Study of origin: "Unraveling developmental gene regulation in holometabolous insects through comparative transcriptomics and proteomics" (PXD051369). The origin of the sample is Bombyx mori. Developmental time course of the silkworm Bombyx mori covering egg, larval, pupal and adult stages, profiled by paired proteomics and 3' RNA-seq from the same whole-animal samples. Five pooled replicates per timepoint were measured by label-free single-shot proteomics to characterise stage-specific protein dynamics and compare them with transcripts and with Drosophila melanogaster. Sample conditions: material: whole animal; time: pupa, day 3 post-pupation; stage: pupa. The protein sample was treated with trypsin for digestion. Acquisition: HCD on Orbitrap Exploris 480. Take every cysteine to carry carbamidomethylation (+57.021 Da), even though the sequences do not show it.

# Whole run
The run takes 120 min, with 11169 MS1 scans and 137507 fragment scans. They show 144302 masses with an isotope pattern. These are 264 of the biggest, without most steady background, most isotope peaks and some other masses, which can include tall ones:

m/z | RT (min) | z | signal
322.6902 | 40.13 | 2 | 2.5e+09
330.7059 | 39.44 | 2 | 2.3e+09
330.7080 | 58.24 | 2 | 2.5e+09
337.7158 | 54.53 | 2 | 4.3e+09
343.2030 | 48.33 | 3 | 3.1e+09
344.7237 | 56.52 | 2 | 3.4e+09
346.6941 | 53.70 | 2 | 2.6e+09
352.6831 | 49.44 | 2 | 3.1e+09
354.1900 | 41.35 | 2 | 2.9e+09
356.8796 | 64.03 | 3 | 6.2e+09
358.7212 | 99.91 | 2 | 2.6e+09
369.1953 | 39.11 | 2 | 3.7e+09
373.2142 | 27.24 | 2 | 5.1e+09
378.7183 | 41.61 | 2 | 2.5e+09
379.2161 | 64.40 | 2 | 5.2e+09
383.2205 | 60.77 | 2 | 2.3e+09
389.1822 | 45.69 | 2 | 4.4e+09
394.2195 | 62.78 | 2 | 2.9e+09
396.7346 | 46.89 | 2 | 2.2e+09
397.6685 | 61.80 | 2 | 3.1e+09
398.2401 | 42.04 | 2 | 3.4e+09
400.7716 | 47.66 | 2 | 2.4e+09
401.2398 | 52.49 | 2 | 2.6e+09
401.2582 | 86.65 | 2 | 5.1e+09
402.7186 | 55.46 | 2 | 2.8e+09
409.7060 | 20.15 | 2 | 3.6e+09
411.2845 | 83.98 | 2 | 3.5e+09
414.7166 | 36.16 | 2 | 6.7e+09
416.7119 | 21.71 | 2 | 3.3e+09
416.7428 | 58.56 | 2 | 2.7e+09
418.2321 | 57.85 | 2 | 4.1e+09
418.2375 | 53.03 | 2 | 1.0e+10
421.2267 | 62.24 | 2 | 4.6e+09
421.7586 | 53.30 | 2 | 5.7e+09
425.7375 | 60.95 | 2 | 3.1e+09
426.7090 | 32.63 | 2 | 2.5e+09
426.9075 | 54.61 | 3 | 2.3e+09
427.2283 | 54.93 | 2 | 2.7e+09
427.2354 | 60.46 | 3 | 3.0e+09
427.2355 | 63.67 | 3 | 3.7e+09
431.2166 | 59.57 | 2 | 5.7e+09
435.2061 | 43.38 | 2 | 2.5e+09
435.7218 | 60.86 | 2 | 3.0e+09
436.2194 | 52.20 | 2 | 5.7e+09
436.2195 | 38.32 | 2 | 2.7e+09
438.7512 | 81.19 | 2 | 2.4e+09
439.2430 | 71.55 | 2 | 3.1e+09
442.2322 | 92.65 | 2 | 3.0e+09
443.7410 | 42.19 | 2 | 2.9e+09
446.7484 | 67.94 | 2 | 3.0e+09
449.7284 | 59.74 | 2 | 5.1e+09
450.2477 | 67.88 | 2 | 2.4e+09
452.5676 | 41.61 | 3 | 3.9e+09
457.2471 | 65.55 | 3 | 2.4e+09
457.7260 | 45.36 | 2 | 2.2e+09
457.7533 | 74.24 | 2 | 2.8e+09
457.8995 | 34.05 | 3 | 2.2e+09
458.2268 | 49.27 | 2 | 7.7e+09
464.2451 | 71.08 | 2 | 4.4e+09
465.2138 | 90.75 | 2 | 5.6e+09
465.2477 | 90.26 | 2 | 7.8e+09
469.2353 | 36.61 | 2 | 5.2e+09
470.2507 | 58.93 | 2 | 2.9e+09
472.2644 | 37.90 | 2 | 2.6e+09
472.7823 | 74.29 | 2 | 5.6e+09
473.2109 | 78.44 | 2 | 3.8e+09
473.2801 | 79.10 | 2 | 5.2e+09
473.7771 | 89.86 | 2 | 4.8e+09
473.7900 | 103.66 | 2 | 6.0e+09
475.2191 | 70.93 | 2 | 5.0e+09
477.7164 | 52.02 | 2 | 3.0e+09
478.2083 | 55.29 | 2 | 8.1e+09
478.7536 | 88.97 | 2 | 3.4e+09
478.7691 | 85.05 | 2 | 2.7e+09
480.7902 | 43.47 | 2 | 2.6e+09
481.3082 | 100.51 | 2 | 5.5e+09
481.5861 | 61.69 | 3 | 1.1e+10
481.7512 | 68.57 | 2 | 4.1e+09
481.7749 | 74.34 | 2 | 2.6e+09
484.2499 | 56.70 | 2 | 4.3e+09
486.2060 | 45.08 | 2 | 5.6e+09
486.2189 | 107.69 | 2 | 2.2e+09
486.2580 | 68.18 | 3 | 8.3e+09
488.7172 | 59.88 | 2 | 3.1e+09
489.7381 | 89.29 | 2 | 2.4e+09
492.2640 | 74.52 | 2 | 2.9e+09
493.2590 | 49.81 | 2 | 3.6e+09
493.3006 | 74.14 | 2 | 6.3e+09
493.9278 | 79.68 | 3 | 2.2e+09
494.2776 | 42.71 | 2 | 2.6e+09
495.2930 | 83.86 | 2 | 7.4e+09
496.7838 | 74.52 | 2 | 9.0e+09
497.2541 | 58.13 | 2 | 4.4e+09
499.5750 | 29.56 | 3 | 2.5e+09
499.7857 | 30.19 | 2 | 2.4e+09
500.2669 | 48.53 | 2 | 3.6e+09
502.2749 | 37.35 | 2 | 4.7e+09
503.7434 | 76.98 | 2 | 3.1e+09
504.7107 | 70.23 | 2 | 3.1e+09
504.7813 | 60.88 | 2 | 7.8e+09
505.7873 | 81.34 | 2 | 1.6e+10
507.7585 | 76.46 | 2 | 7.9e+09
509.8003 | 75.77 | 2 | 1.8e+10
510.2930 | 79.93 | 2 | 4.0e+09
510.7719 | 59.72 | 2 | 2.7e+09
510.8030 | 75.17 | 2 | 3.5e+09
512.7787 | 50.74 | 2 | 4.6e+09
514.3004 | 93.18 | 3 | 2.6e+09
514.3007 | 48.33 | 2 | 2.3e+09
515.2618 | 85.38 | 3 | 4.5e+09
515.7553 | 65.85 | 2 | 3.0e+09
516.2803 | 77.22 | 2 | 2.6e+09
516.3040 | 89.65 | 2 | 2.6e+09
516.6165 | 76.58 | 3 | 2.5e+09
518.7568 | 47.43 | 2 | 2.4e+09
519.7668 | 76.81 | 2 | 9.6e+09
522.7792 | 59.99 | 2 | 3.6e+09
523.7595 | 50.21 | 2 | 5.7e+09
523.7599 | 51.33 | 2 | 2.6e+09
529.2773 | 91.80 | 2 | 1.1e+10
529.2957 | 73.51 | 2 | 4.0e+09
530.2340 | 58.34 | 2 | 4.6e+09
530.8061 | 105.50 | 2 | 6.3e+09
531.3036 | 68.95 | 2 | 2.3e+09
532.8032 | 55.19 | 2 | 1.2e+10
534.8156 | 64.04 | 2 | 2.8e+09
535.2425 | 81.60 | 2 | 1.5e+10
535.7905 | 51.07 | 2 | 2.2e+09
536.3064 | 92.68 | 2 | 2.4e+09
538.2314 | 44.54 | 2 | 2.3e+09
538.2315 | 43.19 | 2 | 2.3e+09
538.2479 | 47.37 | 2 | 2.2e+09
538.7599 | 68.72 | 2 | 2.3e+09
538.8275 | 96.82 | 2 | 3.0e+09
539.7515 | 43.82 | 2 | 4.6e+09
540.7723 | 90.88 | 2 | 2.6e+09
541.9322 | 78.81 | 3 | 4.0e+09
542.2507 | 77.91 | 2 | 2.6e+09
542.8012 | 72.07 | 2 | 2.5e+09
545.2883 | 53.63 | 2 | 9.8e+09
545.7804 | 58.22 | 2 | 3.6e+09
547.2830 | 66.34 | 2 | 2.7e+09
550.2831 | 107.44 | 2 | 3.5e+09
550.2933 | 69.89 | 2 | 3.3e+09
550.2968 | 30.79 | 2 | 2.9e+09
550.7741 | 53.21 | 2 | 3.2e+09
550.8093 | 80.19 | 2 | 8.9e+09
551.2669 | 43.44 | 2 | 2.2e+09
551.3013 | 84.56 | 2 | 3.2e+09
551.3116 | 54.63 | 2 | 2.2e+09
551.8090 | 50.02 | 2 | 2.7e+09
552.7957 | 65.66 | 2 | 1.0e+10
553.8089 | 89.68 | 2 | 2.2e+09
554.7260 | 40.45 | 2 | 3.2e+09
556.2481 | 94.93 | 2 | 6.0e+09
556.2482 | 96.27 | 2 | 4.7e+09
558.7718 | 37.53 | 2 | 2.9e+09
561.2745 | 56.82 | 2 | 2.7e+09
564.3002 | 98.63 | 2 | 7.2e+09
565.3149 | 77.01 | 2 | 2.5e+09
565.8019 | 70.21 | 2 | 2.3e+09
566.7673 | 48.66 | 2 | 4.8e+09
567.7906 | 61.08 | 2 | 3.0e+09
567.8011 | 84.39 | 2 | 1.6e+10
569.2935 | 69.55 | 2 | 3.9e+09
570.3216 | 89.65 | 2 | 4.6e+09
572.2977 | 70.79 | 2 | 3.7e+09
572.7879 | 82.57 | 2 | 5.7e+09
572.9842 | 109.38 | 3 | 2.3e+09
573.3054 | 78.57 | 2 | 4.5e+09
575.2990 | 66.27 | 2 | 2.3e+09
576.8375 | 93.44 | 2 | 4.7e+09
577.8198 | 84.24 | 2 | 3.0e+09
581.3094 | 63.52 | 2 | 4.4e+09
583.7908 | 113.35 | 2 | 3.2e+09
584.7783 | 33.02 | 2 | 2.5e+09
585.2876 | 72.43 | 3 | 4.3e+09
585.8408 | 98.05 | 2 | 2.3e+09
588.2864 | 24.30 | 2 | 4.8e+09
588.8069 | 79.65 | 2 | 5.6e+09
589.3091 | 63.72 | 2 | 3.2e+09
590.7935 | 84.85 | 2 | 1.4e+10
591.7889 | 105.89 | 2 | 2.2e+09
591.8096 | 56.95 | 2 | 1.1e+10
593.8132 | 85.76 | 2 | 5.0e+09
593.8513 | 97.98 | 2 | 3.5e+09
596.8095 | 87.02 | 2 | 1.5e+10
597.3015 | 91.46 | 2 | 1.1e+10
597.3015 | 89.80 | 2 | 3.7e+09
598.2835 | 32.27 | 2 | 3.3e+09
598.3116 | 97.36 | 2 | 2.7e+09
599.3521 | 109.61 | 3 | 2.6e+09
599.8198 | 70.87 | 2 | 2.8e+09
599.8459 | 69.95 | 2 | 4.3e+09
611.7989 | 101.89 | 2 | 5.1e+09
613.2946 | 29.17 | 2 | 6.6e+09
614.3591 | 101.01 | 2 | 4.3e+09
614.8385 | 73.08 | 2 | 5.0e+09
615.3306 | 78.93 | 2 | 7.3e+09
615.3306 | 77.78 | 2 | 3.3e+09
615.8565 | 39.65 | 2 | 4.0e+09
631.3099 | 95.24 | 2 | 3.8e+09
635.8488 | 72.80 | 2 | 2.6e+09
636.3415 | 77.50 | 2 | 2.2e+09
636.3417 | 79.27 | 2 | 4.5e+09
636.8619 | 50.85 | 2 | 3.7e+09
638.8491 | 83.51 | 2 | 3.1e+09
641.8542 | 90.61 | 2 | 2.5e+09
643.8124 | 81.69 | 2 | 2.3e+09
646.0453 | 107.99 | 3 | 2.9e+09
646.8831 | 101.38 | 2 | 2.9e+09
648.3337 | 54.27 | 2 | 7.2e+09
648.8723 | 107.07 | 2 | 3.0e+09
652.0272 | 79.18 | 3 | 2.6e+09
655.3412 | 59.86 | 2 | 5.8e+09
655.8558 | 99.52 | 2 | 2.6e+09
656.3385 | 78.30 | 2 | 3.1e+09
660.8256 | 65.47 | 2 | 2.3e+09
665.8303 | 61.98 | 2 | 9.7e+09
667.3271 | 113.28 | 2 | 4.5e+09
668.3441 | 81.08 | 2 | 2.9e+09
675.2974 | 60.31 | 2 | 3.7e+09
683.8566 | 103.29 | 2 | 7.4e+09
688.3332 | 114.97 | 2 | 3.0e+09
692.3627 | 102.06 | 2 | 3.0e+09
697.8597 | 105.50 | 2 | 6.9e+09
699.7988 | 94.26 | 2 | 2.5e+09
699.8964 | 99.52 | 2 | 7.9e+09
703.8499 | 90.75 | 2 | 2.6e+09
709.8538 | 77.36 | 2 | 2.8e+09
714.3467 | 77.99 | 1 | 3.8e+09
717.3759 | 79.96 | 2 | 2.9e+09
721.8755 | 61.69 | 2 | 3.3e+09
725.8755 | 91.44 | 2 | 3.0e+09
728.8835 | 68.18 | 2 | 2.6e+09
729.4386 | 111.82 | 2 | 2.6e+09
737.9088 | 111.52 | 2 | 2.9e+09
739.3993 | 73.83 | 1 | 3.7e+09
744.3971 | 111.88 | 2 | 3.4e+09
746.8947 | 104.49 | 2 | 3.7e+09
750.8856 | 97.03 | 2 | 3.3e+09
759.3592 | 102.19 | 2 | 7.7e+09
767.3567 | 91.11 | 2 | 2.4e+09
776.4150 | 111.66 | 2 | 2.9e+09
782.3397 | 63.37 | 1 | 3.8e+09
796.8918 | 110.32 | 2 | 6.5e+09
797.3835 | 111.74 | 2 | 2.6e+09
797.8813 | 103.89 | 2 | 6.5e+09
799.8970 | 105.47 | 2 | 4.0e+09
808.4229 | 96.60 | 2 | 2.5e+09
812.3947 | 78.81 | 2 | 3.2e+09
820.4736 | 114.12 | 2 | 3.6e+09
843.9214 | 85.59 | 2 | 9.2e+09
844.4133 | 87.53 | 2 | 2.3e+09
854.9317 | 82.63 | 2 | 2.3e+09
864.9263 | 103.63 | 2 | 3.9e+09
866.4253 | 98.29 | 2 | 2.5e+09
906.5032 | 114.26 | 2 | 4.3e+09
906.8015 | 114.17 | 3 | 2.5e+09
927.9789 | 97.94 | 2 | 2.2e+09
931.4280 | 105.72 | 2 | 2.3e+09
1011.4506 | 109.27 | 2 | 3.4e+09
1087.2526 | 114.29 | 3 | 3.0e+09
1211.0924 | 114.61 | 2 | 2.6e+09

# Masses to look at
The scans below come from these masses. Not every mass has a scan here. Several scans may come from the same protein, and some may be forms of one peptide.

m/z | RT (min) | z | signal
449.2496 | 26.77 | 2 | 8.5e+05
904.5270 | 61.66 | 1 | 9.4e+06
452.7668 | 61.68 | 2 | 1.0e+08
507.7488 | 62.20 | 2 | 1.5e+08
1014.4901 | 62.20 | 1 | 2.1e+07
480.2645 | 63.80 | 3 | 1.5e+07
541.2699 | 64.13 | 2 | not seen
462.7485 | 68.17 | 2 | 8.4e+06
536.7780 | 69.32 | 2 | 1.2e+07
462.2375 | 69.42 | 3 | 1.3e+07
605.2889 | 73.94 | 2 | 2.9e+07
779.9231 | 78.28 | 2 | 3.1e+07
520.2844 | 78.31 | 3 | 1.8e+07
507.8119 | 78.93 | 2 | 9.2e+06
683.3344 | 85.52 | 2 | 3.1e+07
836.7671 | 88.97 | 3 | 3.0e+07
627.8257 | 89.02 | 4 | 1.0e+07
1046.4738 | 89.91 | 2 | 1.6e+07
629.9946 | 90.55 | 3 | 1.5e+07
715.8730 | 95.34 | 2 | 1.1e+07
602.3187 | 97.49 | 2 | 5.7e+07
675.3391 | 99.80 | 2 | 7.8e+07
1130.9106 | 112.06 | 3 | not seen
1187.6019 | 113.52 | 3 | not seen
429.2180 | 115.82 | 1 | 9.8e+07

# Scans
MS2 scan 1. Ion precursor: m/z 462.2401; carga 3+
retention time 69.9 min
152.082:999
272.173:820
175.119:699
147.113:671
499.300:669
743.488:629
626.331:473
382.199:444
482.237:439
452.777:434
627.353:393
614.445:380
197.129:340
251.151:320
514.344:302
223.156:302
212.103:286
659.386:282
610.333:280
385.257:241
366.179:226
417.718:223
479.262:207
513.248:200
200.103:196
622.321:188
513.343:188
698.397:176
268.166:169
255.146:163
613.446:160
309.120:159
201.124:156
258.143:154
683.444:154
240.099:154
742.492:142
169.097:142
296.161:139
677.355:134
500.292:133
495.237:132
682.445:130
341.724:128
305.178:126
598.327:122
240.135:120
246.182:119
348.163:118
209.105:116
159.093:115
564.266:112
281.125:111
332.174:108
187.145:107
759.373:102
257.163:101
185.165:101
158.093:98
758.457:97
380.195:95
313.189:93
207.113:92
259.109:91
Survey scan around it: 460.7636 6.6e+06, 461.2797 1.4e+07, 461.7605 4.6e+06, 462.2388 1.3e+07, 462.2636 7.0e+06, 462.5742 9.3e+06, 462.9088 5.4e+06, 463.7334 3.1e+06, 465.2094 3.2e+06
Likeliest peptide: HLDIFHAEFQK
How sure: 99%
Interpreted peaks:
147.113 → y1
223.156 → a2
240.135 → b4 2+
251.151 → b2
257.163 → y2-H2O
258.143 → y2-NH3
366.179 → b3
380.195 → y6 2+
382.199 → b6 2+
417.718 → b7 2+
479.262 → b4
482.237 → b8 2+
513.248 → internal DIFH
622.321 → y5
626.331 → b5

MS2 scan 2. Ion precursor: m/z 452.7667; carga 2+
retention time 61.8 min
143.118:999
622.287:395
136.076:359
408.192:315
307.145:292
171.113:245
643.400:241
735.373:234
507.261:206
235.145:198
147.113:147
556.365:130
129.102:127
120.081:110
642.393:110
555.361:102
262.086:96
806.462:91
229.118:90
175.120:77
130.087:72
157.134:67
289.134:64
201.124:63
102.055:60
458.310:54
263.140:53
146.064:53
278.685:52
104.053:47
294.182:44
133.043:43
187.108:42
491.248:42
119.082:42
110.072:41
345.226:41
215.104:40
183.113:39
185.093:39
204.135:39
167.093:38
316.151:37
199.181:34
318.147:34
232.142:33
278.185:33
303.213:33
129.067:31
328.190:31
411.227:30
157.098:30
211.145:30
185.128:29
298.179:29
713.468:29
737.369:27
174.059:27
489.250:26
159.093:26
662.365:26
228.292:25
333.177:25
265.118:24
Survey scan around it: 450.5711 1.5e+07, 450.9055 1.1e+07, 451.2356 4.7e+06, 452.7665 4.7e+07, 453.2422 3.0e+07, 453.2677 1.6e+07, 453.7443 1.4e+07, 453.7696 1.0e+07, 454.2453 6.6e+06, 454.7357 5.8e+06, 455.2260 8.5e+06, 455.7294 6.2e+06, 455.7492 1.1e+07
Likeliest peptide: VYSPLIGR
How sure: 99%
Interpreted peaks:
136.076 → Y immonium
175.120 → y1
232.142 → y2
235.145 → a2
263.140 → b2
278.185 → y5 2+
345.226 → y3
458.310 → y4
555.361 → y5
642.393 → y6

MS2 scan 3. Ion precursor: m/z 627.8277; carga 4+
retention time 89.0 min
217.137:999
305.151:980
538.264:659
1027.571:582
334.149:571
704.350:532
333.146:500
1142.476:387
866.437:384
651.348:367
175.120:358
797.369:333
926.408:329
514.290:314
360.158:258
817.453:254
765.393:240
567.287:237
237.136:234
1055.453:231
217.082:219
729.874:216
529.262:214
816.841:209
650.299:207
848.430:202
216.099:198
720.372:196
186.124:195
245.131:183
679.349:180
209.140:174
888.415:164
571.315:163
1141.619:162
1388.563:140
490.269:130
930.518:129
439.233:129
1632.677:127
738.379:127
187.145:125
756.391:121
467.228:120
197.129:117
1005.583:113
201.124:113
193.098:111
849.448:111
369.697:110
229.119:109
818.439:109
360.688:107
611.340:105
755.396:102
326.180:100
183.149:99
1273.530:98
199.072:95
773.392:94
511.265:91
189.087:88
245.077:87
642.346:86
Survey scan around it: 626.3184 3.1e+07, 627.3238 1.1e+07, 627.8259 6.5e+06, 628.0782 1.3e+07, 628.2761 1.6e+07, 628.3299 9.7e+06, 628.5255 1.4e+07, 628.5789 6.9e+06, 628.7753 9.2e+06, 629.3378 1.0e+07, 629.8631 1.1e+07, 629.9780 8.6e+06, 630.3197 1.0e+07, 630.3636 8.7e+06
Likeliest peptide: HVTEALSQIATSENPLLHQYTR
How sure: 99%
Interpreted peaks:
175.120 → y1
189.087 → internal TS
199.072 → internal SE-H2O
201.124 → internal VT
209.140 → a2
216.099 → internal SQ
217.082 → internal SE
237.136 → b2
326.180 → b6 2+
360.688 → b7-H2O 2+
369.697 → b7 2+
439.233 → y3
467.228 → b4
490.269 → b9 2+
514.290 → y8 2+
538.264 → b5
567.287 → y4
571.315 → y9 2+
651.348 → b6
679.349 → y11 2+
704.350 → y5
720.372 → b7-H2O
729.874 → y12 2+
738.379 → b7
756.391 → y13-H2O 2+
765.393 → y13 2+
848.430 → b8-H2O
866.437 → b8
930.518 → y7
1027.571 → y8
1141.619 → y9

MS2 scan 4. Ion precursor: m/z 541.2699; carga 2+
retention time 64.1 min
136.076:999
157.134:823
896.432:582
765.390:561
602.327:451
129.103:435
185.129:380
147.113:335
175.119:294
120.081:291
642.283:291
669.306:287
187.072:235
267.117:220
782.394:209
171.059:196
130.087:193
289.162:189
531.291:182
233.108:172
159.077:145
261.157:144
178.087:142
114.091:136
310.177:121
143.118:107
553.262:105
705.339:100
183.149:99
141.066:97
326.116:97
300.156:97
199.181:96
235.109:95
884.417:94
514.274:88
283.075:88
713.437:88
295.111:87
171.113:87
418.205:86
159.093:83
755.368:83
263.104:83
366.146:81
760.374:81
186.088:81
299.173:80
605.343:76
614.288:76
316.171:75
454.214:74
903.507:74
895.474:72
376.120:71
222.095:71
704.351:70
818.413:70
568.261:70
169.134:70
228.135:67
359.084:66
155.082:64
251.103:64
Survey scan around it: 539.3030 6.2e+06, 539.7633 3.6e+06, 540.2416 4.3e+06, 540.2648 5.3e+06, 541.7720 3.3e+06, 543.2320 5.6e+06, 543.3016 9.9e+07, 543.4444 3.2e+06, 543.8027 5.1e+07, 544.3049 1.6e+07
Likeliest peptide: GELLTNCFK
How sure: 99%
Interpreted peaks:
120.081 → F immonium
129.103 → y1-H2O
130.087 → y1-NH3
147.113 → y1
159.077 → a2
187.072 → b2
300.156 → b3
454.214 → y3
568.261 → y4
669.306 → y5
782.394 → y6
895.474 → y7

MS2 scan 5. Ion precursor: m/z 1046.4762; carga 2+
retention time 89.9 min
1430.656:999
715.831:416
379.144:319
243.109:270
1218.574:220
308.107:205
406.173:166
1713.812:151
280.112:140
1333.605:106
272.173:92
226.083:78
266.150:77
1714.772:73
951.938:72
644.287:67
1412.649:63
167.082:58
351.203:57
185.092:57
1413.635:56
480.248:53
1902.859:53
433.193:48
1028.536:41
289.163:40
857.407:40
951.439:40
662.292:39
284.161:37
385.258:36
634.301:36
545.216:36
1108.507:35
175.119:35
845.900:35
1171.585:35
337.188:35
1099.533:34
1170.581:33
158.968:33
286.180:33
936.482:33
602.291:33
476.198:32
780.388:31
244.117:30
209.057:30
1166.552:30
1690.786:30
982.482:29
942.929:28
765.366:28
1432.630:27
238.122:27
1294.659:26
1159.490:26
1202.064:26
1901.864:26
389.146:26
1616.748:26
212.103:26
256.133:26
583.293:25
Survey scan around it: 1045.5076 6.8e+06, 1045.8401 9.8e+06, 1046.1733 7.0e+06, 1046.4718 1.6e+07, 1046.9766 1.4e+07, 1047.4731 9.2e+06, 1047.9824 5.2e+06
Likeliest peptide: no reliable match

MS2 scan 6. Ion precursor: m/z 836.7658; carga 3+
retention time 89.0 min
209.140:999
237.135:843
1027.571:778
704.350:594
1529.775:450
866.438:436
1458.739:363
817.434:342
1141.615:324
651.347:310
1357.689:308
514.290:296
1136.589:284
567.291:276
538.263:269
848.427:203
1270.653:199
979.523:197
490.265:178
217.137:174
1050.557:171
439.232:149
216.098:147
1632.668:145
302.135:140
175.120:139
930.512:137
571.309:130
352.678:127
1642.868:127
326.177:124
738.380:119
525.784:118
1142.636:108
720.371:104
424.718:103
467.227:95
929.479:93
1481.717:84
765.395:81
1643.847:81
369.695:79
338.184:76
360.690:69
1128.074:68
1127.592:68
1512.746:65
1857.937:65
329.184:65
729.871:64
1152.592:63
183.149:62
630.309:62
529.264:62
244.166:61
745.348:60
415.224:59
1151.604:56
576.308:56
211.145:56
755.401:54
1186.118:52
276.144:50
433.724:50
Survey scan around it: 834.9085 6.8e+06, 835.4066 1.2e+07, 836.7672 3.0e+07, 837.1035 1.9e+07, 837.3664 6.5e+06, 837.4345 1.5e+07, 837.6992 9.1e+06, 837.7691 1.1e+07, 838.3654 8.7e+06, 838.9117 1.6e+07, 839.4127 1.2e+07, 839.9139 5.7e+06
Same neutral mass as scan 3, at another charge and at about the same time. Shared peaks include scan 3's y5, y7, y8, y8 2+, y9, y9 2+, y12 2+ and y13 2+.
Likeliest peptide: HVTEALSQIATSENPLLHQYTR
How sure: 99%
Interpreted peaks:
175.120 → y1
183.149 → internal PL-CO
209.140 → a2
211.145 → internal PL
216.098 → internal SQ
237.135 → b2
302.135 → internal TEA
326.177 → b6 2+
329.184 → internal LSQ
338.184 → b3
352.678 → y5 2+
360.690 → b7-H2O 2+
369.695 → b7 2+
424.718 → b8-H2O 2+
433.724 → b8 2+
439.232 → y3
467.227 → b4
490.265 → b9 2+
514.290 → y8 2+
525.784 → b10 2+
538.263 → b5
567.291 → y4
571.309 → y9 2+
576.308 → b11 2+
651.347 → b6
704.350 → y5
720.371 → b7-H2O
729.871 → y12 2+
738.380 → b7
765.395 → y13 2+
817.434 → y6
848.427 → b8-H2O
866.438 → b8
929.479 → y16 2+
930.512 → y7
979.523 → b9
1027.571 → y8
1050.557 → b10
1128.074 → y20-NH3 2+
1136.589 → y20 2+
1141.615 → y9
1151.604 → b11
1186.118 → y21 2+
1270.653 → y10
1357.689 → y11
1458.739 → y12
1481.717 → b14
1512.746 → y13-NH3
1529.775 → y13
1642.868 → y14
1857.937 → y16

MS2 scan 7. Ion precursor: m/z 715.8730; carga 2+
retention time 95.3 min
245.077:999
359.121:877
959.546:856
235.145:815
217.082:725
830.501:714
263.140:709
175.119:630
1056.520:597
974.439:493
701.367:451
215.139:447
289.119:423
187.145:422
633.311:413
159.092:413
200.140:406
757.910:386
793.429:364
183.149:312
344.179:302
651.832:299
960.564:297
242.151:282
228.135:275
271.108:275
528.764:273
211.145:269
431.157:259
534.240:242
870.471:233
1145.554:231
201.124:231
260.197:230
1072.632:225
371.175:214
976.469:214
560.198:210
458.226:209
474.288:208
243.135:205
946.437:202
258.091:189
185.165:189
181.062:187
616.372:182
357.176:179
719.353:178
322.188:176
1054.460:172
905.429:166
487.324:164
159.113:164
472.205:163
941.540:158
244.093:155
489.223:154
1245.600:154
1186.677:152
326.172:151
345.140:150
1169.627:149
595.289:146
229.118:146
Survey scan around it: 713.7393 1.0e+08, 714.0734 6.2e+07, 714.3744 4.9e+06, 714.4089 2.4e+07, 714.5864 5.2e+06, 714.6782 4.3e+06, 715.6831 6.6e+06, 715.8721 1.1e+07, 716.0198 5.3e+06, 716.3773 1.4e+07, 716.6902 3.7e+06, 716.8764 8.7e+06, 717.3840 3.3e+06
Likeliest peptide: DENLELTENLLK
How sure: 99%
Interpreted peaks:
217.082 → a2
245.077 → b2
260.197 → y2
345.140 → internal TEN
357.176 → internal ENL
359.121 → b3
458.226 → internal LTEN
472.205 → b4
487.324 → y4
616.372 → y5
830.501 → y7
941.540 → y8-H2O
959.546 → y8
1072.632 → y9
1186.677 → y10
Another precursor seems to contribute: LAGLVAWGIGCGQK, 2+, precursor 715.39. Ions: b3 242.151, y7 719.353, y8 905.429, y9 976.469

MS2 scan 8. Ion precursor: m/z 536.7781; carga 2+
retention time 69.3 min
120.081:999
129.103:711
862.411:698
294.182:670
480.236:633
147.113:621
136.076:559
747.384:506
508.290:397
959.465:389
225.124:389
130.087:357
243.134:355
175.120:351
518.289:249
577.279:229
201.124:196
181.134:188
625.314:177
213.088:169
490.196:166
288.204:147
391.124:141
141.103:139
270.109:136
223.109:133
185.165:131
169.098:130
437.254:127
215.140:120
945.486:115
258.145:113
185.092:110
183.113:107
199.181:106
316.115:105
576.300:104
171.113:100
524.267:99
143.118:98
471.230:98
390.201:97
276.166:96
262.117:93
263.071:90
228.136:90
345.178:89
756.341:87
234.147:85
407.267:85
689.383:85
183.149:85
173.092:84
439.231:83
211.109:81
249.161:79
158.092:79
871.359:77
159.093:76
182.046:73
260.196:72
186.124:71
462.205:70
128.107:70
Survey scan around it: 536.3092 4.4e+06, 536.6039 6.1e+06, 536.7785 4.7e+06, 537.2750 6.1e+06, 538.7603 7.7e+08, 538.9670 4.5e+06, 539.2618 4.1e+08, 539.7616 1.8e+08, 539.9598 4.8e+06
Likeliest peptide: IPDGLCELR
How sure: 99%
Interpreted peaks:
158.092 → y1-NH3
175.120 → y1
183.149 → a2
270.109 → internal PDG
288.204 → y2
471.230 → y8-H2O 2+
480.236 → y8 2+
577.279 → y4
747.384 → y6
862.411 → y7
959.465 → y8

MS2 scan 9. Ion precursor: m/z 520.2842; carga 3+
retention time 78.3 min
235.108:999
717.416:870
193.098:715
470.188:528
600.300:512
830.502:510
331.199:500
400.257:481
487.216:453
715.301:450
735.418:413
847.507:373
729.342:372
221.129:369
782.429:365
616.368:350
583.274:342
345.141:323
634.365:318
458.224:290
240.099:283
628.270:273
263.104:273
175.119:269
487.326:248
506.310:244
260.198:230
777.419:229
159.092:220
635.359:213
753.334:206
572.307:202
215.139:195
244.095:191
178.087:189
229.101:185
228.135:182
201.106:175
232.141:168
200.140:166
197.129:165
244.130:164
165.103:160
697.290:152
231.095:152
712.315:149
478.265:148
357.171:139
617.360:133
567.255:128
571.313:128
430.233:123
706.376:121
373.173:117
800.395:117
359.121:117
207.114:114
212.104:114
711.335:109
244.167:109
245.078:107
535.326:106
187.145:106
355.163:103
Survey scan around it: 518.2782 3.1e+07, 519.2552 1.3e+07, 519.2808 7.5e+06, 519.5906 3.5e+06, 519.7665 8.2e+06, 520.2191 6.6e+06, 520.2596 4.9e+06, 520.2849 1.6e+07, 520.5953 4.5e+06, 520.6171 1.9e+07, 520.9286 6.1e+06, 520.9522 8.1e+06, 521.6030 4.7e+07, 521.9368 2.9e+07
Against scan 7, this peptide measures about 128.10 Da heavier. The peaks in common include scan 7's y2, y4, y5 and y7. Moved by the same mass: that scan's b2 to 373.173 (b3 here), b3 to 487.216 (b4 here), b4 to 600.300 (b5 here).
Likeliest peptide: KDENLELTENLLK
How sure: 99%
Interpreted peaks:
178.087 → b3-H2O 2+
187.145 → y3 2+
235.108 → b4-H2O 2+
244.130 → b2
244.167 → y4 2+
260.198 → y2
345.141 → internal TEN
355.163 → b3-H2O
359.121 → internal DEN
373.173 → b3
458.224 → internal LTEN
470.188 → b4-NH3
487.216 → b4
487.326 → y4
572.307 → a5
583.274 → b5-NH3
600.300 → b5
616.368 → y5
711.335 → b6-H2O
712.315 → b6-NH3
717.416 → y6
729.342 → b6
830.502 → y7

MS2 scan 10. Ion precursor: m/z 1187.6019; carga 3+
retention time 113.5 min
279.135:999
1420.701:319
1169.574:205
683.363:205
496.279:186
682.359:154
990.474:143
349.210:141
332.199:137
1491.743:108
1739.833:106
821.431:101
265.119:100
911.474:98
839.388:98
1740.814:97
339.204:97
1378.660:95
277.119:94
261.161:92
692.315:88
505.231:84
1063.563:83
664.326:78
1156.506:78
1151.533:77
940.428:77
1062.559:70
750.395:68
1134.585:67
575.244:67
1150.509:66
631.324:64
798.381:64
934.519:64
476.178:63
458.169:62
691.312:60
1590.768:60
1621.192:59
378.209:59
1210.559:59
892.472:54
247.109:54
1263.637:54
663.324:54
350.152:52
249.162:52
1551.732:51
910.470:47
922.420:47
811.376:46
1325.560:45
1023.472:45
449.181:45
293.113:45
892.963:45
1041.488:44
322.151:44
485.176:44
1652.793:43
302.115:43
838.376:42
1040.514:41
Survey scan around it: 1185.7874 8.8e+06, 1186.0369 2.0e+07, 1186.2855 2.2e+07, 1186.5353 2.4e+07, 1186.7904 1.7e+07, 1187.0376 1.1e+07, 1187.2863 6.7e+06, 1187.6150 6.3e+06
Likeliest peptide: FIALKPKPQ[Deamidated]GDDISSADWVLDEAELASLFNNR
How sure: 65%
Alternatives: FIALKPKPQGDDISSADWVLDEAELASLFNNR as its M+1 isotope (25%)
Interpreted peaks under the best match:
261.161 → b2
332.199 → b3
750.395 → y6
821.431 → y7
892.963 → b17 2+
934.519 → y8
1063.563 → y9
1134.585 → y10
1263.637 → y11
1378.660 → y12
1491.743 → y13

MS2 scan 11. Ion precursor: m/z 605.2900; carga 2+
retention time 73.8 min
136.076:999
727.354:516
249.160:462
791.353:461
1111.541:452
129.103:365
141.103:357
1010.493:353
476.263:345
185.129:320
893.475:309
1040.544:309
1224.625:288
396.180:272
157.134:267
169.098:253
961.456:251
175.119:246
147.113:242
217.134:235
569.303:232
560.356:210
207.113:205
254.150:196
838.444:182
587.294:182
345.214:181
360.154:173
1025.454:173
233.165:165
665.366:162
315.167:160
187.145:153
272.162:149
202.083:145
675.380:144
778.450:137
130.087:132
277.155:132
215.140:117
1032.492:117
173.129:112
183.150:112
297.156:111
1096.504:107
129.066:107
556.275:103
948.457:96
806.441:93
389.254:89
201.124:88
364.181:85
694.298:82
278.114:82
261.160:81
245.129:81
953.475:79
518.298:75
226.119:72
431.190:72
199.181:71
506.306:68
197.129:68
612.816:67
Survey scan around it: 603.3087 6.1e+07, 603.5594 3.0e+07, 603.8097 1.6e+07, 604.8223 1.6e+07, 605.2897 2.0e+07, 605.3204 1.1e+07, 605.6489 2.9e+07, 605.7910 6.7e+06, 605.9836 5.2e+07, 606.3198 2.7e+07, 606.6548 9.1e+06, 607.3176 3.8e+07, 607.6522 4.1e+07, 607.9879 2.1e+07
Likeliest peptide: IASFPGM[Oxidation]WER
How sure: 99%
Interpreted peaks:
157.134 → a2
175.119 → y1
185.129 → b2
254.150 → b3-H2O
272.162 → b3
364.181 → y6-CH4SO 2+
396.180 → y6 2+
694.298 → y5
727.354 → y6-CH4SO
791.353 → y6
961.456 → y8-CH4SO
1025.454 → y8
1032.492 → y9-CH4SO
Another precursor seems to contribute: LYNSILTGDYDSAVRK, 3+, precursor 605.65. Ions: y1 147.113, b2 277.155, y5 560.356, y6 675.380, y7 838.444, y8 953.475, y9 1010.493, y10 1111.541, y11 1224.625

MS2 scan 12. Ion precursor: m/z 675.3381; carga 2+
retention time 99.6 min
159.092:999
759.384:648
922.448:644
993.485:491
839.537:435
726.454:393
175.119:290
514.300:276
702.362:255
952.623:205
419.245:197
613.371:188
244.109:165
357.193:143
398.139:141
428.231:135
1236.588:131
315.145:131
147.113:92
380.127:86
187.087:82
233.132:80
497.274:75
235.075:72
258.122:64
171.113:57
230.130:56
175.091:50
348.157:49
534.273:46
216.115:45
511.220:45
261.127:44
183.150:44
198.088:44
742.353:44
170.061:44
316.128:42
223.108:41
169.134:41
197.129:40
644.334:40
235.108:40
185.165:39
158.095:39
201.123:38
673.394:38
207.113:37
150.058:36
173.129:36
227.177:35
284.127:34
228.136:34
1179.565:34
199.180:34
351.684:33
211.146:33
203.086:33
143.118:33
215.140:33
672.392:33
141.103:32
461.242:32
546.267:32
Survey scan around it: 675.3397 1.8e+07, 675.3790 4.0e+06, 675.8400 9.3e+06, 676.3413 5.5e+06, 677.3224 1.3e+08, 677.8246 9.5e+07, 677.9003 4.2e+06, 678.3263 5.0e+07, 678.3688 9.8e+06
Likeliest peptide: IGWAYGPADLMR
How sure: 99%
Interpreted peaks:
143.118 → a2
158.095 → y1-NH3
159.092 → W immonium
171.113 → b2
175.119 → y1
207.113 → internal AY-CO
216.115 → internal GW-CO
230.130 → internal WA-CO
235.108 → internal AY
244.109 → internal GW
258.122 → internal WA
284.127 → internal PAD
315.145 → internal GWA
351.684 → y6 2+
357.193 → b3
419.245 → y3
428.231 → b4
534.273 → y4
702.362 → y6
742.353 → y7-NH3
759.384 → y7
922.448 → y8
993.485 → y9
1179.565 → y10
1236.588 → y11
Another precursor seems to contribute: YSM[Oxidation]ILLVPIER, 2+, precursor 675.38. Ions: b3 398.139, b4 511.220, y4 514.300, y5 613.371, y6 726.454, y7 839.537, y8 952.623

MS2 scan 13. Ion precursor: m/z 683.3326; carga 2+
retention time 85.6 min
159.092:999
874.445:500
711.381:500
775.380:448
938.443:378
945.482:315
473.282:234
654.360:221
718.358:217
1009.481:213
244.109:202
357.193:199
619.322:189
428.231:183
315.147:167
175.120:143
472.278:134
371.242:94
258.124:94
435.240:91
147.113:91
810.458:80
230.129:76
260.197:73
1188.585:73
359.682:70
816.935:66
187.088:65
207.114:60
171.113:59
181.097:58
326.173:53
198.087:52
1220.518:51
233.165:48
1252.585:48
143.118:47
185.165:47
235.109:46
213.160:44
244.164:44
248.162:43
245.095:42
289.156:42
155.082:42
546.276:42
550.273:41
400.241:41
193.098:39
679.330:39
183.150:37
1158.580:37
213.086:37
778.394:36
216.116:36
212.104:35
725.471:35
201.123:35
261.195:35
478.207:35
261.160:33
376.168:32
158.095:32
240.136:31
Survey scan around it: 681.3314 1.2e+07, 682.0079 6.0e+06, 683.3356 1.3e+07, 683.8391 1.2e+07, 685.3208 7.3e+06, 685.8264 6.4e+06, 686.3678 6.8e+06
Relative to scan 12, the neutral mass is about 15.99 Da heavier. The peaks in common include scan 12's b2, b3, b4 and y1. Moved by the same mass, divided by the ion's charge: that scan's y3 to 435.240, y6 to 718.358, y6 2+ to 359.682, y7 to 775.380, y8 to 938.443.
Likeliest peptide: IGWAYGPADLM[Oxidation]R
How sure: 99%
Interpreted peaks:
143.118 → a2
155.082 → internal GP
158.095 → y1-NH3
159.092 → W immonium
171.113 → b2
175.120 → y1
207.114 → internal AY-CO
216.116 → internal GW-CO
230.129 → internal WA-CO
235.109 → internal AY
244.109 → internal GW
258.124 → internal WA
315.147 → internal GWA
357.193 → b3
359.682 → y6 2+
371.242 → y3-CH4SO
428.231 → b4
435.240 → y3
478.207 → internal GWAY
654.360 → y6-CH4SO
711.381 → y7-CH4SO
718.358 → y6
775.380 → y7
874.445 → y8-CH4SO
938.443 → y8
945.482 → y9-CH4SO
1009.481 → y9
1188.585 → y11-CH4SO
1252.585 → y11

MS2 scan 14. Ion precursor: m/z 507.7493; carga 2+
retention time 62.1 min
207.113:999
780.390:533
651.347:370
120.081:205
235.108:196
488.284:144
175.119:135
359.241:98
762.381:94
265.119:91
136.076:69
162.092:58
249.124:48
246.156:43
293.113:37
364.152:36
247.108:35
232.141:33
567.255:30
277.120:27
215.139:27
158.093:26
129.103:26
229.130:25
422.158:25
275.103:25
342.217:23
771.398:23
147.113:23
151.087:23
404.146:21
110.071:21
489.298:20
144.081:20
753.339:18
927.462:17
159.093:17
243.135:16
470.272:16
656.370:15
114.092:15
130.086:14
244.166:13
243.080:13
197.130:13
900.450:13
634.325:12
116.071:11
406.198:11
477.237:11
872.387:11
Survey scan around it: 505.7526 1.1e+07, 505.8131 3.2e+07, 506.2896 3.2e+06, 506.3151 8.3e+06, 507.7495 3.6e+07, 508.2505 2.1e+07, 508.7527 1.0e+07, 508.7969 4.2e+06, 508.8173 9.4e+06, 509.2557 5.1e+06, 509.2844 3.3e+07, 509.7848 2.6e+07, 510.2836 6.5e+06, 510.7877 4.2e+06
Likeliest peptide: SFEYELAR
How sure: 99%
Interpreted peaks:
120.081 → F immonium
136.076 → Y immonium
158.093 → y1-NH3
175.119 → y1
207.113 → a2
215.139 → internal EL-CO
229.130 → y2-NH3
235.108 → b2
243.135 → internal EL
246.156 → y2
249.124 → internal FE-CO
265.119 → internal EY-CO
275.103 → internal EY-H2O
277.120 → internal FE
293.113 → internal EY
342.217 → y3-NH3
359.241 → y3
364.152 → b3
404.146 → internal EYE-H2O
406.198 → internal YEL
422.158 → internal EYE
470.272 → y4-H2O
477.237 → internal YELA
488.284 → y4
634.325 → y5-NH3
651.347 → y5
762.381 → y6-H2O
780.390 → y6
927.462 → y7

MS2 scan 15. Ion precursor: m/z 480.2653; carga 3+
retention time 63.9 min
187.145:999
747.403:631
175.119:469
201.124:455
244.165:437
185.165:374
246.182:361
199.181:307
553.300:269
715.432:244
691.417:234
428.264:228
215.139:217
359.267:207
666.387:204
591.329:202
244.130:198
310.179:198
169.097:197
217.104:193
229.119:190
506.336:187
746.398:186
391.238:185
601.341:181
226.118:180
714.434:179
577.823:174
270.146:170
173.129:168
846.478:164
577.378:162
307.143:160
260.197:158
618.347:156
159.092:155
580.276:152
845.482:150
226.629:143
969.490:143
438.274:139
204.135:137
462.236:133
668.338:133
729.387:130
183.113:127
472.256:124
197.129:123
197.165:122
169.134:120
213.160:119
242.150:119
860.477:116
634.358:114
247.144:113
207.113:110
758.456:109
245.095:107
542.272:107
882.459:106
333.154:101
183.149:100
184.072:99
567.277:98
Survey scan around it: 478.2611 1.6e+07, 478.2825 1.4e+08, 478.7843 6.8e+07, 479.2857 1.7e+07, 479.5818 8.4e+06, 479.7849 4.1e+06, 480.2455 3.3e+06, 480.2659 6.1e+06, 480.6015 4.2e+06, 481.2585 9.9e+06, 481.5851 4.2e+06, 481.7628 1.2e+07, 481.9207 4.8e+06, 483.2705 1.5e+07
Likeliest peptide: KIDLSSELDKYK
How sure: 90%
Interpreted peaks:
310.179 → y2
438.274 → y3
553.300 → y4
666.387 → y5
882.459 → y7
969.490 → y8

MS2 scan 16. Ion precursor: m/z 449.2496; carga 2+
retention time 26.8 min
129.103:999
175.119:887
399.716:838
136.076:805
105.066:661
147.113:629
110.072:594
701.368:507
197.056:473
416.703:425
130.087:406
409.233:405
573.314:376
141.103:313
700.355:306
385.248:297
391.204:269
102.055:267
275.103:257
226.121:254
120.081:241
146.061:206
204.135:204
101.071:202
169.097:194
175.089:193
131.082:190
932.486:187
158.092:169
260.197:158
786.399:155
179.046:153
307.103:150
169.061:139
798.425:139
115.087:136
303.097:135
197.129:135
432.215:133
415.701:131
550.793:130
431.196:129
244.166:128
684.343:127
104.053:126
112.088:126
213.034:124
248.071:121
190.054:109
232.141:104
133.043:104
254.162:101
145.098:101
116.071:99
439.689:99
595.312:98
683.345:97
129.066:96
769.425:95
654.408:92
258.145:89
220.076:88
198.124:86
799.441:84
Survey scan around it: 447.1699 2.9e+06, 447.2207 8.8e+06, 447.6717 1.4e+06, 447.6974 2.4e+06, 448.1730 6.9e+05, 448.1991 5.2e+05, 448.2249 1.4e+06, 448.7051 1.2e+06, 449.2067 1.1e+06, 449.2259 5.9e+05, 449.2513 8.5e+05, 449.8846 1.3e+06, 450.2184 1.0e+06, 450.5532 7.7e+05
Likeliest peptide: VPQNNIGR
How sure: 95%
Interpreted peaks:
101.071 → Q immonium
112.088 → R-NH3 immonium
158.092 → y1-NH3
175.119 → y1
197.129 → b2
232.141 → y2
391.204 → y7-NH3 2+
399.716 → y7 2+
573.314 → y5
684.343 → y6-NH3
701.368 → y6
798.425 → y7

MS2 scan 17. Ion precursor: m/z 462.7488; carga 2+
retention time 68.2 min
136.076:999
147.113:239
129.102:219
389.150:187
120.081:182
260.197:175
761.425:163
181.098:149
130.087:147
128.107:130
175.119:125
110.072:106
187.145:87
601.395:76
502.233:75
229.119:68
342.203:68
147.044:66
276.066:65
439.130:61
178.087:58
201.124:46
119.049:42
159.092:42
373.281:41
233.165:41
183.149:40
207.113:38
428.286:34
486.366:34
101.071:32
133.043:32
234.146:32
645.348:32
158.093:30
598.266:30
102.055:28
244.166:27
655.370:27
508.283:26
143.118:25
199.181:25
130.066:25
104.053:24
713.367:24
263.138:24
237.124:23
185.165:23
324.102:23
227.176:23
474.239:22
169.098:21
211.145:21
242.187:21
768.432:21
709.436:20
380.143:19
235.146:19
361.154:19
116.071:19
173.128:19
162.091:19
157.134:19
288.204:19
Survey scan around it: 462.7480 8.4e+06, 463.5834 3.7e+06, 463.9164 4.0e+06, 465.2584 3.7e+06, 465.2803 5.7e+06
Likeliest peptide: YCDLLLK
How sure: 99%
Interpreted peaks:
129.102 → y1-H2O
130.087 → y1-NH3
133.043 → C(cam) immonium
136.076 → Y immonium
147.113 → y1
199.181 → internal LL-CO
201.124 → internal DL-CO
227.176 → internal LL
229.119 → internal DL
242.187 → y2-H2O
260.197 → y2
276.066 → internal CD
324.102 → b2
342.203 → internal DLL
373.281 → y3
389.150 → internal CDL
439.130 → b3
486.366 → y4
502.233 → internal CDLL
601.395 → y5
761.425 → y6

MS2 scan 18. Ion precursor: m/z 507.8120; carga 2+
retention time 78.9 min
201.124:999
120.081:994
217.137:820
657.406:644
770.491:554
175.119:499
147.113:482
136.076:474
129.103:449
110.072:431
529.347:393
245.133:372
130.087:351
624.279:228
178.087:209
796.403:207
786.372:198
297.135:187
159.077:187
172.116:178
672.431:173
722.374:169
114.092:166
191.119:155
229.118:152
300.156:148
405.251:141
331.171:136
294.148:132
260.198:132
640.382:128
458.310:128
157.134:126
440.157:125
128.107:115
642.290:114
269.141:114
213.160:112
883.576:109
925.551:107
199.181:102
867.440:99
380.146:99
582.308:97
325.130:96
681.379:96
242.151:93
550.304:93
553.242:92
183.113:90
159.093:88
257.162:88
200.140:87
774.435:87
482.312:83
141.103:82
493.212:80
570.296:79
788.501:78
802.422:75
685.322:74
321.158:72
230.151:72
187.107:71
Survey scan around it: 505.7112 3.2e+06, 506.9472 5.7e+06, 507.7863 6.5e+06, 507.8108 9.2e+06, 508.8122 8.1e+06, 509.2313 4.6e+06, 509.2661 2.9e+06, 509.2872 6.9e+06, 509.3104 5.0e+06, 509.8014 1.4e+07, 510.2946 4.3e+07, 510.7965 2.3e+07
Likeliest peptide: MLIQAAIVR
How sure: 99%
Interpreted peaks:
175.119 → y1
217.137 → a2
245.133 → b2
257.162 → y2-NH3
458.310 → y4
529.347 → y5
640.382 → y6-NH3
657.406 → y6
770.491 → y7
883.576 → y8
Another precursor seems to contribute: FADVMIYR, 2+, precursor 507.76. Ions: y4 582.308, y5 681.379, y6 796.403, y7 867.440

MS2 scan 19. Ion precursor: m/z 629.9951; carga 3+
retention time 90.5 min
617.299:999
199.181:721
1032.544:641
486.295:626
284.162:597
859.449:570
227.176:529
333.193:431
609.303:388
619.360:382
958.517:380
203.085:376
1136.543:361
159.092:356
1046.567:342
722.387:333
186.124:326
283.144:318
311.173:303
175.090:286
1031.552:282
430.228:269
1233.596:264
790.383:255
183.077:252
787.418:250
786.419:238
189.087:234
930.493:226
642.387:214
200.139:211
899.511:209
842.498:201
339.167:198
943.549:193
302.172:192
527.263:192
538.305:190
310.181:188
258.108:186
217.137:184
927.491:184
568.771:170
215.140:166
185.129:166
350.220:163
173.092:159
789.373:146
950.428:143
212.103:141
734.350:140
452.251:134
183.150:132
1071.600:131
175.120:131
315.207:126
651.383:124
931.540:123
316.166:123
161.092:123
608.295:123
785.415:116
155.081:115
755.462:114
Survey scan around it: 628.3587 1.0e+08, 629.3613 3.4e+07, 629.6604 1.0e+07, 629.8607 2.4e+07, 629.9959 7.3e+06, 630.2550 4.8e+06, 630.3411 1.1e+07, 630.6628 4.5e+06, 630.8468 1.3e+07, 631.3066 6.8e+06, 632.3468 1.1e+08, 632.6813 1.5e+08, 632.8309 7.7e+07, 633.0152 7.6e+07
Likeliest peptide: EAGVLAIPPSAFYSEAHK as its M+1 isotope
How sure: 60%
Interpreted peaks:
173.092 → a2
183.077 → b2-H2O
258.108 → b3
339.167 → b4-H2O
452.251 → b5-H2O
568.771 → y10 2+
608.295 → y11-H2O 2+
617.299 → y11 2+
734.350 → y6
1136.543 → y10
1233.596 → y11

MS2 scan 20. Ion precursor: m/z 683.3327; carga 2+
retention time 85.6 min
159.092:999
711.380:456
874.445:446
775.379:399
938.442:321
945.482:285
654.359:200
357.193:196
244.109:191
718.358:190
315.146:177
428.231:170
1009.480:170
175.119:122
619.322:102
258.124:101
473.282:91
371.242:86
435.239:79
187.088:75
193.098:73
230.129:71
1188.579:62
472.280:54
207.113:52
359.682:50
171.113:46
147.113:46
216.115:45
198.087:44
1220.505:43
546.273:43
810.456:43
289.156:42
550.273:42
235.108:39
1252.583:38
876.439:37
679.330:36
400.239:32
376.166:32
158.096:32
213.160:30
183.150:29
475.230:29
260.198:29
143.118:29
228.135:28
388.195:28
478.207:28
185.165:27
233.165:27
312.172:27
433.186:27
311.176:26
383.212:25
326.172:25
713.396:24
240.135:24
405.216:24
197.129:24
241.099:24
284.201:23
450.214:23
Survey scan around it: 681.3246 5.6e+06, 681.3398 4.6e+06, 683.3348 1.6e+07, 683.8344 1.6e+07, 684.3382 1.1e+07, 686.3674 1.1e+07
The same precursor as scan 13 and at about the same time. Recurring here: scan 13's y1, y3, y6, y6 2+, y7, y8, y9 and y11.
Likeliest peptide: IGWAYGPADLM[Oxidation]R
How sure: 99%
Interpreted peaks:
143.118 → a2
159.092 → W immonium
171.113 → b2
175.119 → y1
207.113 → internal AY-CO
216.115 → internal GW-CO
230.129 → internal WA-CO
235.108 → internal AY
244.109 → internal GW
258.124 → internal WA
315.146 → internal GWA
357.193 → b3
359.682 → y6 2+
371.242 → y3-CH4SO
388.195 → y7 2+
400.239 → a4
428.231 → b4
435.239 → y3
478.207 → internal GWAY
654.359 → y6-CH4SO
711.380 → y7-CH4SO
718.358 → y6
775.379 → y7
874.445 → y8-CH4SO
938.442 → y8
945.482 → y9-CH4SO
1009.480 → y9
1188.579 → y11-CH4SO
1252.583 → y11

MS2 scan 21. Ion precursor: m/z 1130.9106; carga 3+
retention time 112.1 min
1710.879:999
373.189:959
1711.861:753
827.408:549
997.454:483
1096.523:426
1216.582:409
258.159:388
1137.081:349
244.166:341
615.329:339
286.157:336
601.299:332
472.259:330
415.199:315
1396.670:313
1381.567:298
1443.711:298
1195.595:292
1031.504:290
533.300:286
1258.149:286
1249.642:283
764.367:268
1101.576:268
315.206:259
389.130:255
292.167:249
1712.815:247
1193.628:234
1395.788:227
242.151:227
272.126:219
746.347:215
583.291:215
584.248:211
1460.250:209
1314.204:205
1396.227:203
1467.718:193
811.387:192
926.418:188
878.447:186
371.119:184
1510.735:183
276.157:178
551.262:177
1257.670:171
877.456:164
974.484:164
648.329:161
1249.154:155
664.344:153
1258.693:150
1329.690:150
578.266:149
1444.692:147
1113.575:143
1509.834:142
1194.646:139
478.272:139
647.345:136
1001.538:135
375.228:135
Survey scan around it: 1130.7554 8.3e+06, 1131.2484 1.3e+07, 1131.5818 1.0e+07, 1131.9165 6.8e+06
Likeliest peptide: SVWVEYIQLAAEYKPAVNLGQGFPDYHAPK
How sure: 99%
Interpreted peaks:
242.151 → internal IQ
244.166 → y2
272.126 → internal AAE
286.157 → internal VW
292.167 → internal YK
315.206 → y3
373.189 → b3
415.199 → internal WVE
472.259 → b4
578.266 → internal WVEY
583.291 → b5-H2O
584.248 → internal PDYHA
601.299 → b5
615.329 → y5
746.347 → b6-H2O
764.367 → b6
827.408 → y7
877.456 → b7
974.484 → y8
1001.538 → y18 2+
1031.504 → y9
1101.576 → b9-NH3
1137.081 → y21 2+
1193.628 → y22 2+
1216.582 → y11
1249.154 → y23-NH3 2+
1257.670 → y23 2+
1314.204 → y24 2+
1329.690 → y12
1443.711 → y13
1460.250 → y26 2+
1710.879 → y16

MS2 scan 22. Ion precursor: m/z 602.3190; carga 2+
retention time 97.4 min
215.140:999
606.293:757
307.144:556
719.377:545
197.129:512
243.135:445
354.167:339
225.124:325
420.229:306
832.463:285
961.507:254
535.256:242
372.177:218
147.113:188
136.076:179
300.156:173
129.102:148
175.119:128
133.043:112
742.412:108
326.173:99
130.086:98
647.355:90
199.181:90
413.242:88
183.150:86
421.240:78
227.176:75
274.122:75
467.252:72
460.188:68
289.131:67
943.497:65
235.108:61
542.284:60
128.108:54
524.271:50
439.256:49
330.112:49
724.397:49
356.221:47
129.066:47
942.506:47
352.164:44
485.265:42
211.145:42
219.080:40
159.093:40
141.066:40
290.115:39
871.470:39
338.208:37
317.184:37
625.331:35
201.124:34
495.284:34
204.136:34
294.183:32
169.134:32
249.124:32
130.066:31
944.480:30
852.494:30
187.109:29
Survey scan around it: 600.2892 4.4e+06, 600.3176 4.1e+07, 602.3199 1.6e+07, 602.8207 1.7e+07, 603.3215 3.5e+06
Likeliest peptide: ELELIADLCK
How sure: 99%
Interpreted peaks:
129.102 → y1-H2O
130.086 → y1-NH3
133.043 → C(cam) immonium
147.113 → y1
199.181 → internal LI-CO
215.140 → a2
225.124 → b2-H2O
227.176 → internal LI
243.135 → b2
274.122 → internal LC
289.131 → y2-H2O
290.115 → y2-NH3
300.156 → internal IAD
307.144 → y2
338.208 → internal LEL-H2O
354.167 → b3-H2O
356.221 → internal LEL
372.177 → b3
413.242 → internal LIAD
420.229 → y3
460.188 → internal ADLC
467.252 → b4-H2O
485.265 → b4
535.256 → y4
606.293 → y5
719.377 → y6
832.463 → y7
943.497 → y8-H2O
944.480 → y8-NH3
961.507 → y8

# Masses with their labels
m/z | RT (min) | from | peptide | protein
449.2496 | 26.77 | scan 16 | VPQNNIGR | Cullin-1 (A0A8R1WRU8)
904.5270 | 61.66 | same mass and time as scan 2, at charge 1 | VYSPLIGR | Aminotransferase class I/classII large domain-containing protein (A0A8R2ANJ4)
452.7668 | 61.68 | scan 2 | VYSPLIGR | Aminotransferase class I/classII large domain-containing protein (A0A8R2ANJ4)
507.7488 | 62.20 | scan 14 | SFEYELAR | Aminotransferase class I/classII large domain-containing protein (A0A8R2ANJ4)
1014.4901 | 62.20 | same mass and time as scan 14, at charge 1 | SFEYELAR | Aminotransferase class I/classII large domain-containing protein (A0A8R2ANJ4)
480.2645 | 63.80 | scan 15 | KIDLSSELDKYK | Aminotransferase class I/classII large domain-containing protein (A0A8R2ANJ4)
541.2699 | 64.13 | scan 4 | GELLTNCFK | Cullin-1 (A0A8R1WRU8)
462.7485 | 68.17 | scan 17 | YCDLLLK | Cullin-1 (A0A8R1WRU8)
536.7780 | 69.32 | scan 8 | IPDGLCELR | Cullin-1 (A0A8R1WRU8)
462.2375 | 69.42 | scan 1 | HLDIFHAEFQK | Cullin-1 (A0A8R1WRU8)
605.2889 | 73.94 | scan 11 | IASFPGM[Oxidation]WER | Aminotransferase class I/classII large domain-containing protein (A0A8R2ANJ4)
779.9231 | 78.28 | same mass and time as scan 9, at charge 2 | KDENLELTENLLK | Aminotransferase class I/classII large domain-containing protein (A0A8R2ANJ4)
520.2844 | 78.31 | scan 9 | KDENLELTENLLK | Aminotransferase class I/classII large domain-containing protein (A0A8R2ANJ4)
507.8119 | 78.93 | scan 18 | MLIQAAIVR | Cullin-1 (A0A8R1WRU8)
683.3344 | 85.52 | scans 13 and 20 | IGWAYGPADLM[Oxidation]R | Aminotransferase class I/classII large domain-containing protein (A0A8R2ANJ4)
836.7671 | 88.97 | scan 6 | HVTEALSQIATSENPLLHQYTR | Aminotransferase class I/classII large domain-containing protein (A0A8R2ANJ4)
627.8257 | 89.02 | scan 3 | HVTEALSQIATSENPLLHQYTR | Aminotransferase class I/classII large domain-containing protein (A0A8R2ANJ4)
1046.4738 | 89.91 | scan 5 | no label | -
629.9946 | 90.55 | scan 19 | EAGVLAIPPSAFYSEAHK as its M+1 isotope (uncertain) | Aminotransferase class I/classII large domain-containing protein (A0A8R2ANJ4), if the peptide is right
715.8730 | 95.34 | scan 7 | DENLELTENLLK | Aminotransferase class I/classII large domain-containing protein (A0A8R2ANJ4)
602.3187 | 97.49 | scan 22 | ELELIADLCK | Aminotransferase class I/classII large domain-containing protein (A0A8R2ANJ4)
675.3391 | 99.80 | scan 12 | IGWAYGPADLMR | Aminotransferase class I/classII large domain-containing protein (A0A8R2ANJ4)
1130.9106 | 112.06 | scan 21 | SVWVEYIQLAAEYKPAVNLGQGFPDYHAPK | Aminotransferase class I/classII large domain-containing protein (A0A8R2ANJ4)
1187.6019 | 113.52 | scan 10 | FIALKPKPQ[Deamidated]GDDISSADWVLDEAELASLFNNR (uncertain) | Aminotransferase class I/classII large domain-containing protein (A0A8R2ANJ4)
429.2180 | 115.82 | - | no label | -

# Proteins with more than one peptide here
- Scans 1, 4, 8, 16, 17 and 18: 6 peptides of Cullin-1 (A0A8R1WRU8). These scans cover residues 68-75, 310-320, 340-348, 436-442, 601-609 and 717-725 of its 784 residues.
- Scans 2, 3, 6, 7, 9, 10, 11, 12, 13, 14, 15, 20, 21 and 22: 11 peptides of Aminotransferase class I/classII large domain-containing protein (101742893, A0A8R2ANJ4). These scans cover residues 52-103, 117-124, 179-210, 231-240, 265-274, 292-303, 327-334, 386-397 and 439-451 of its 458 residues. Scan 19 may belong here too.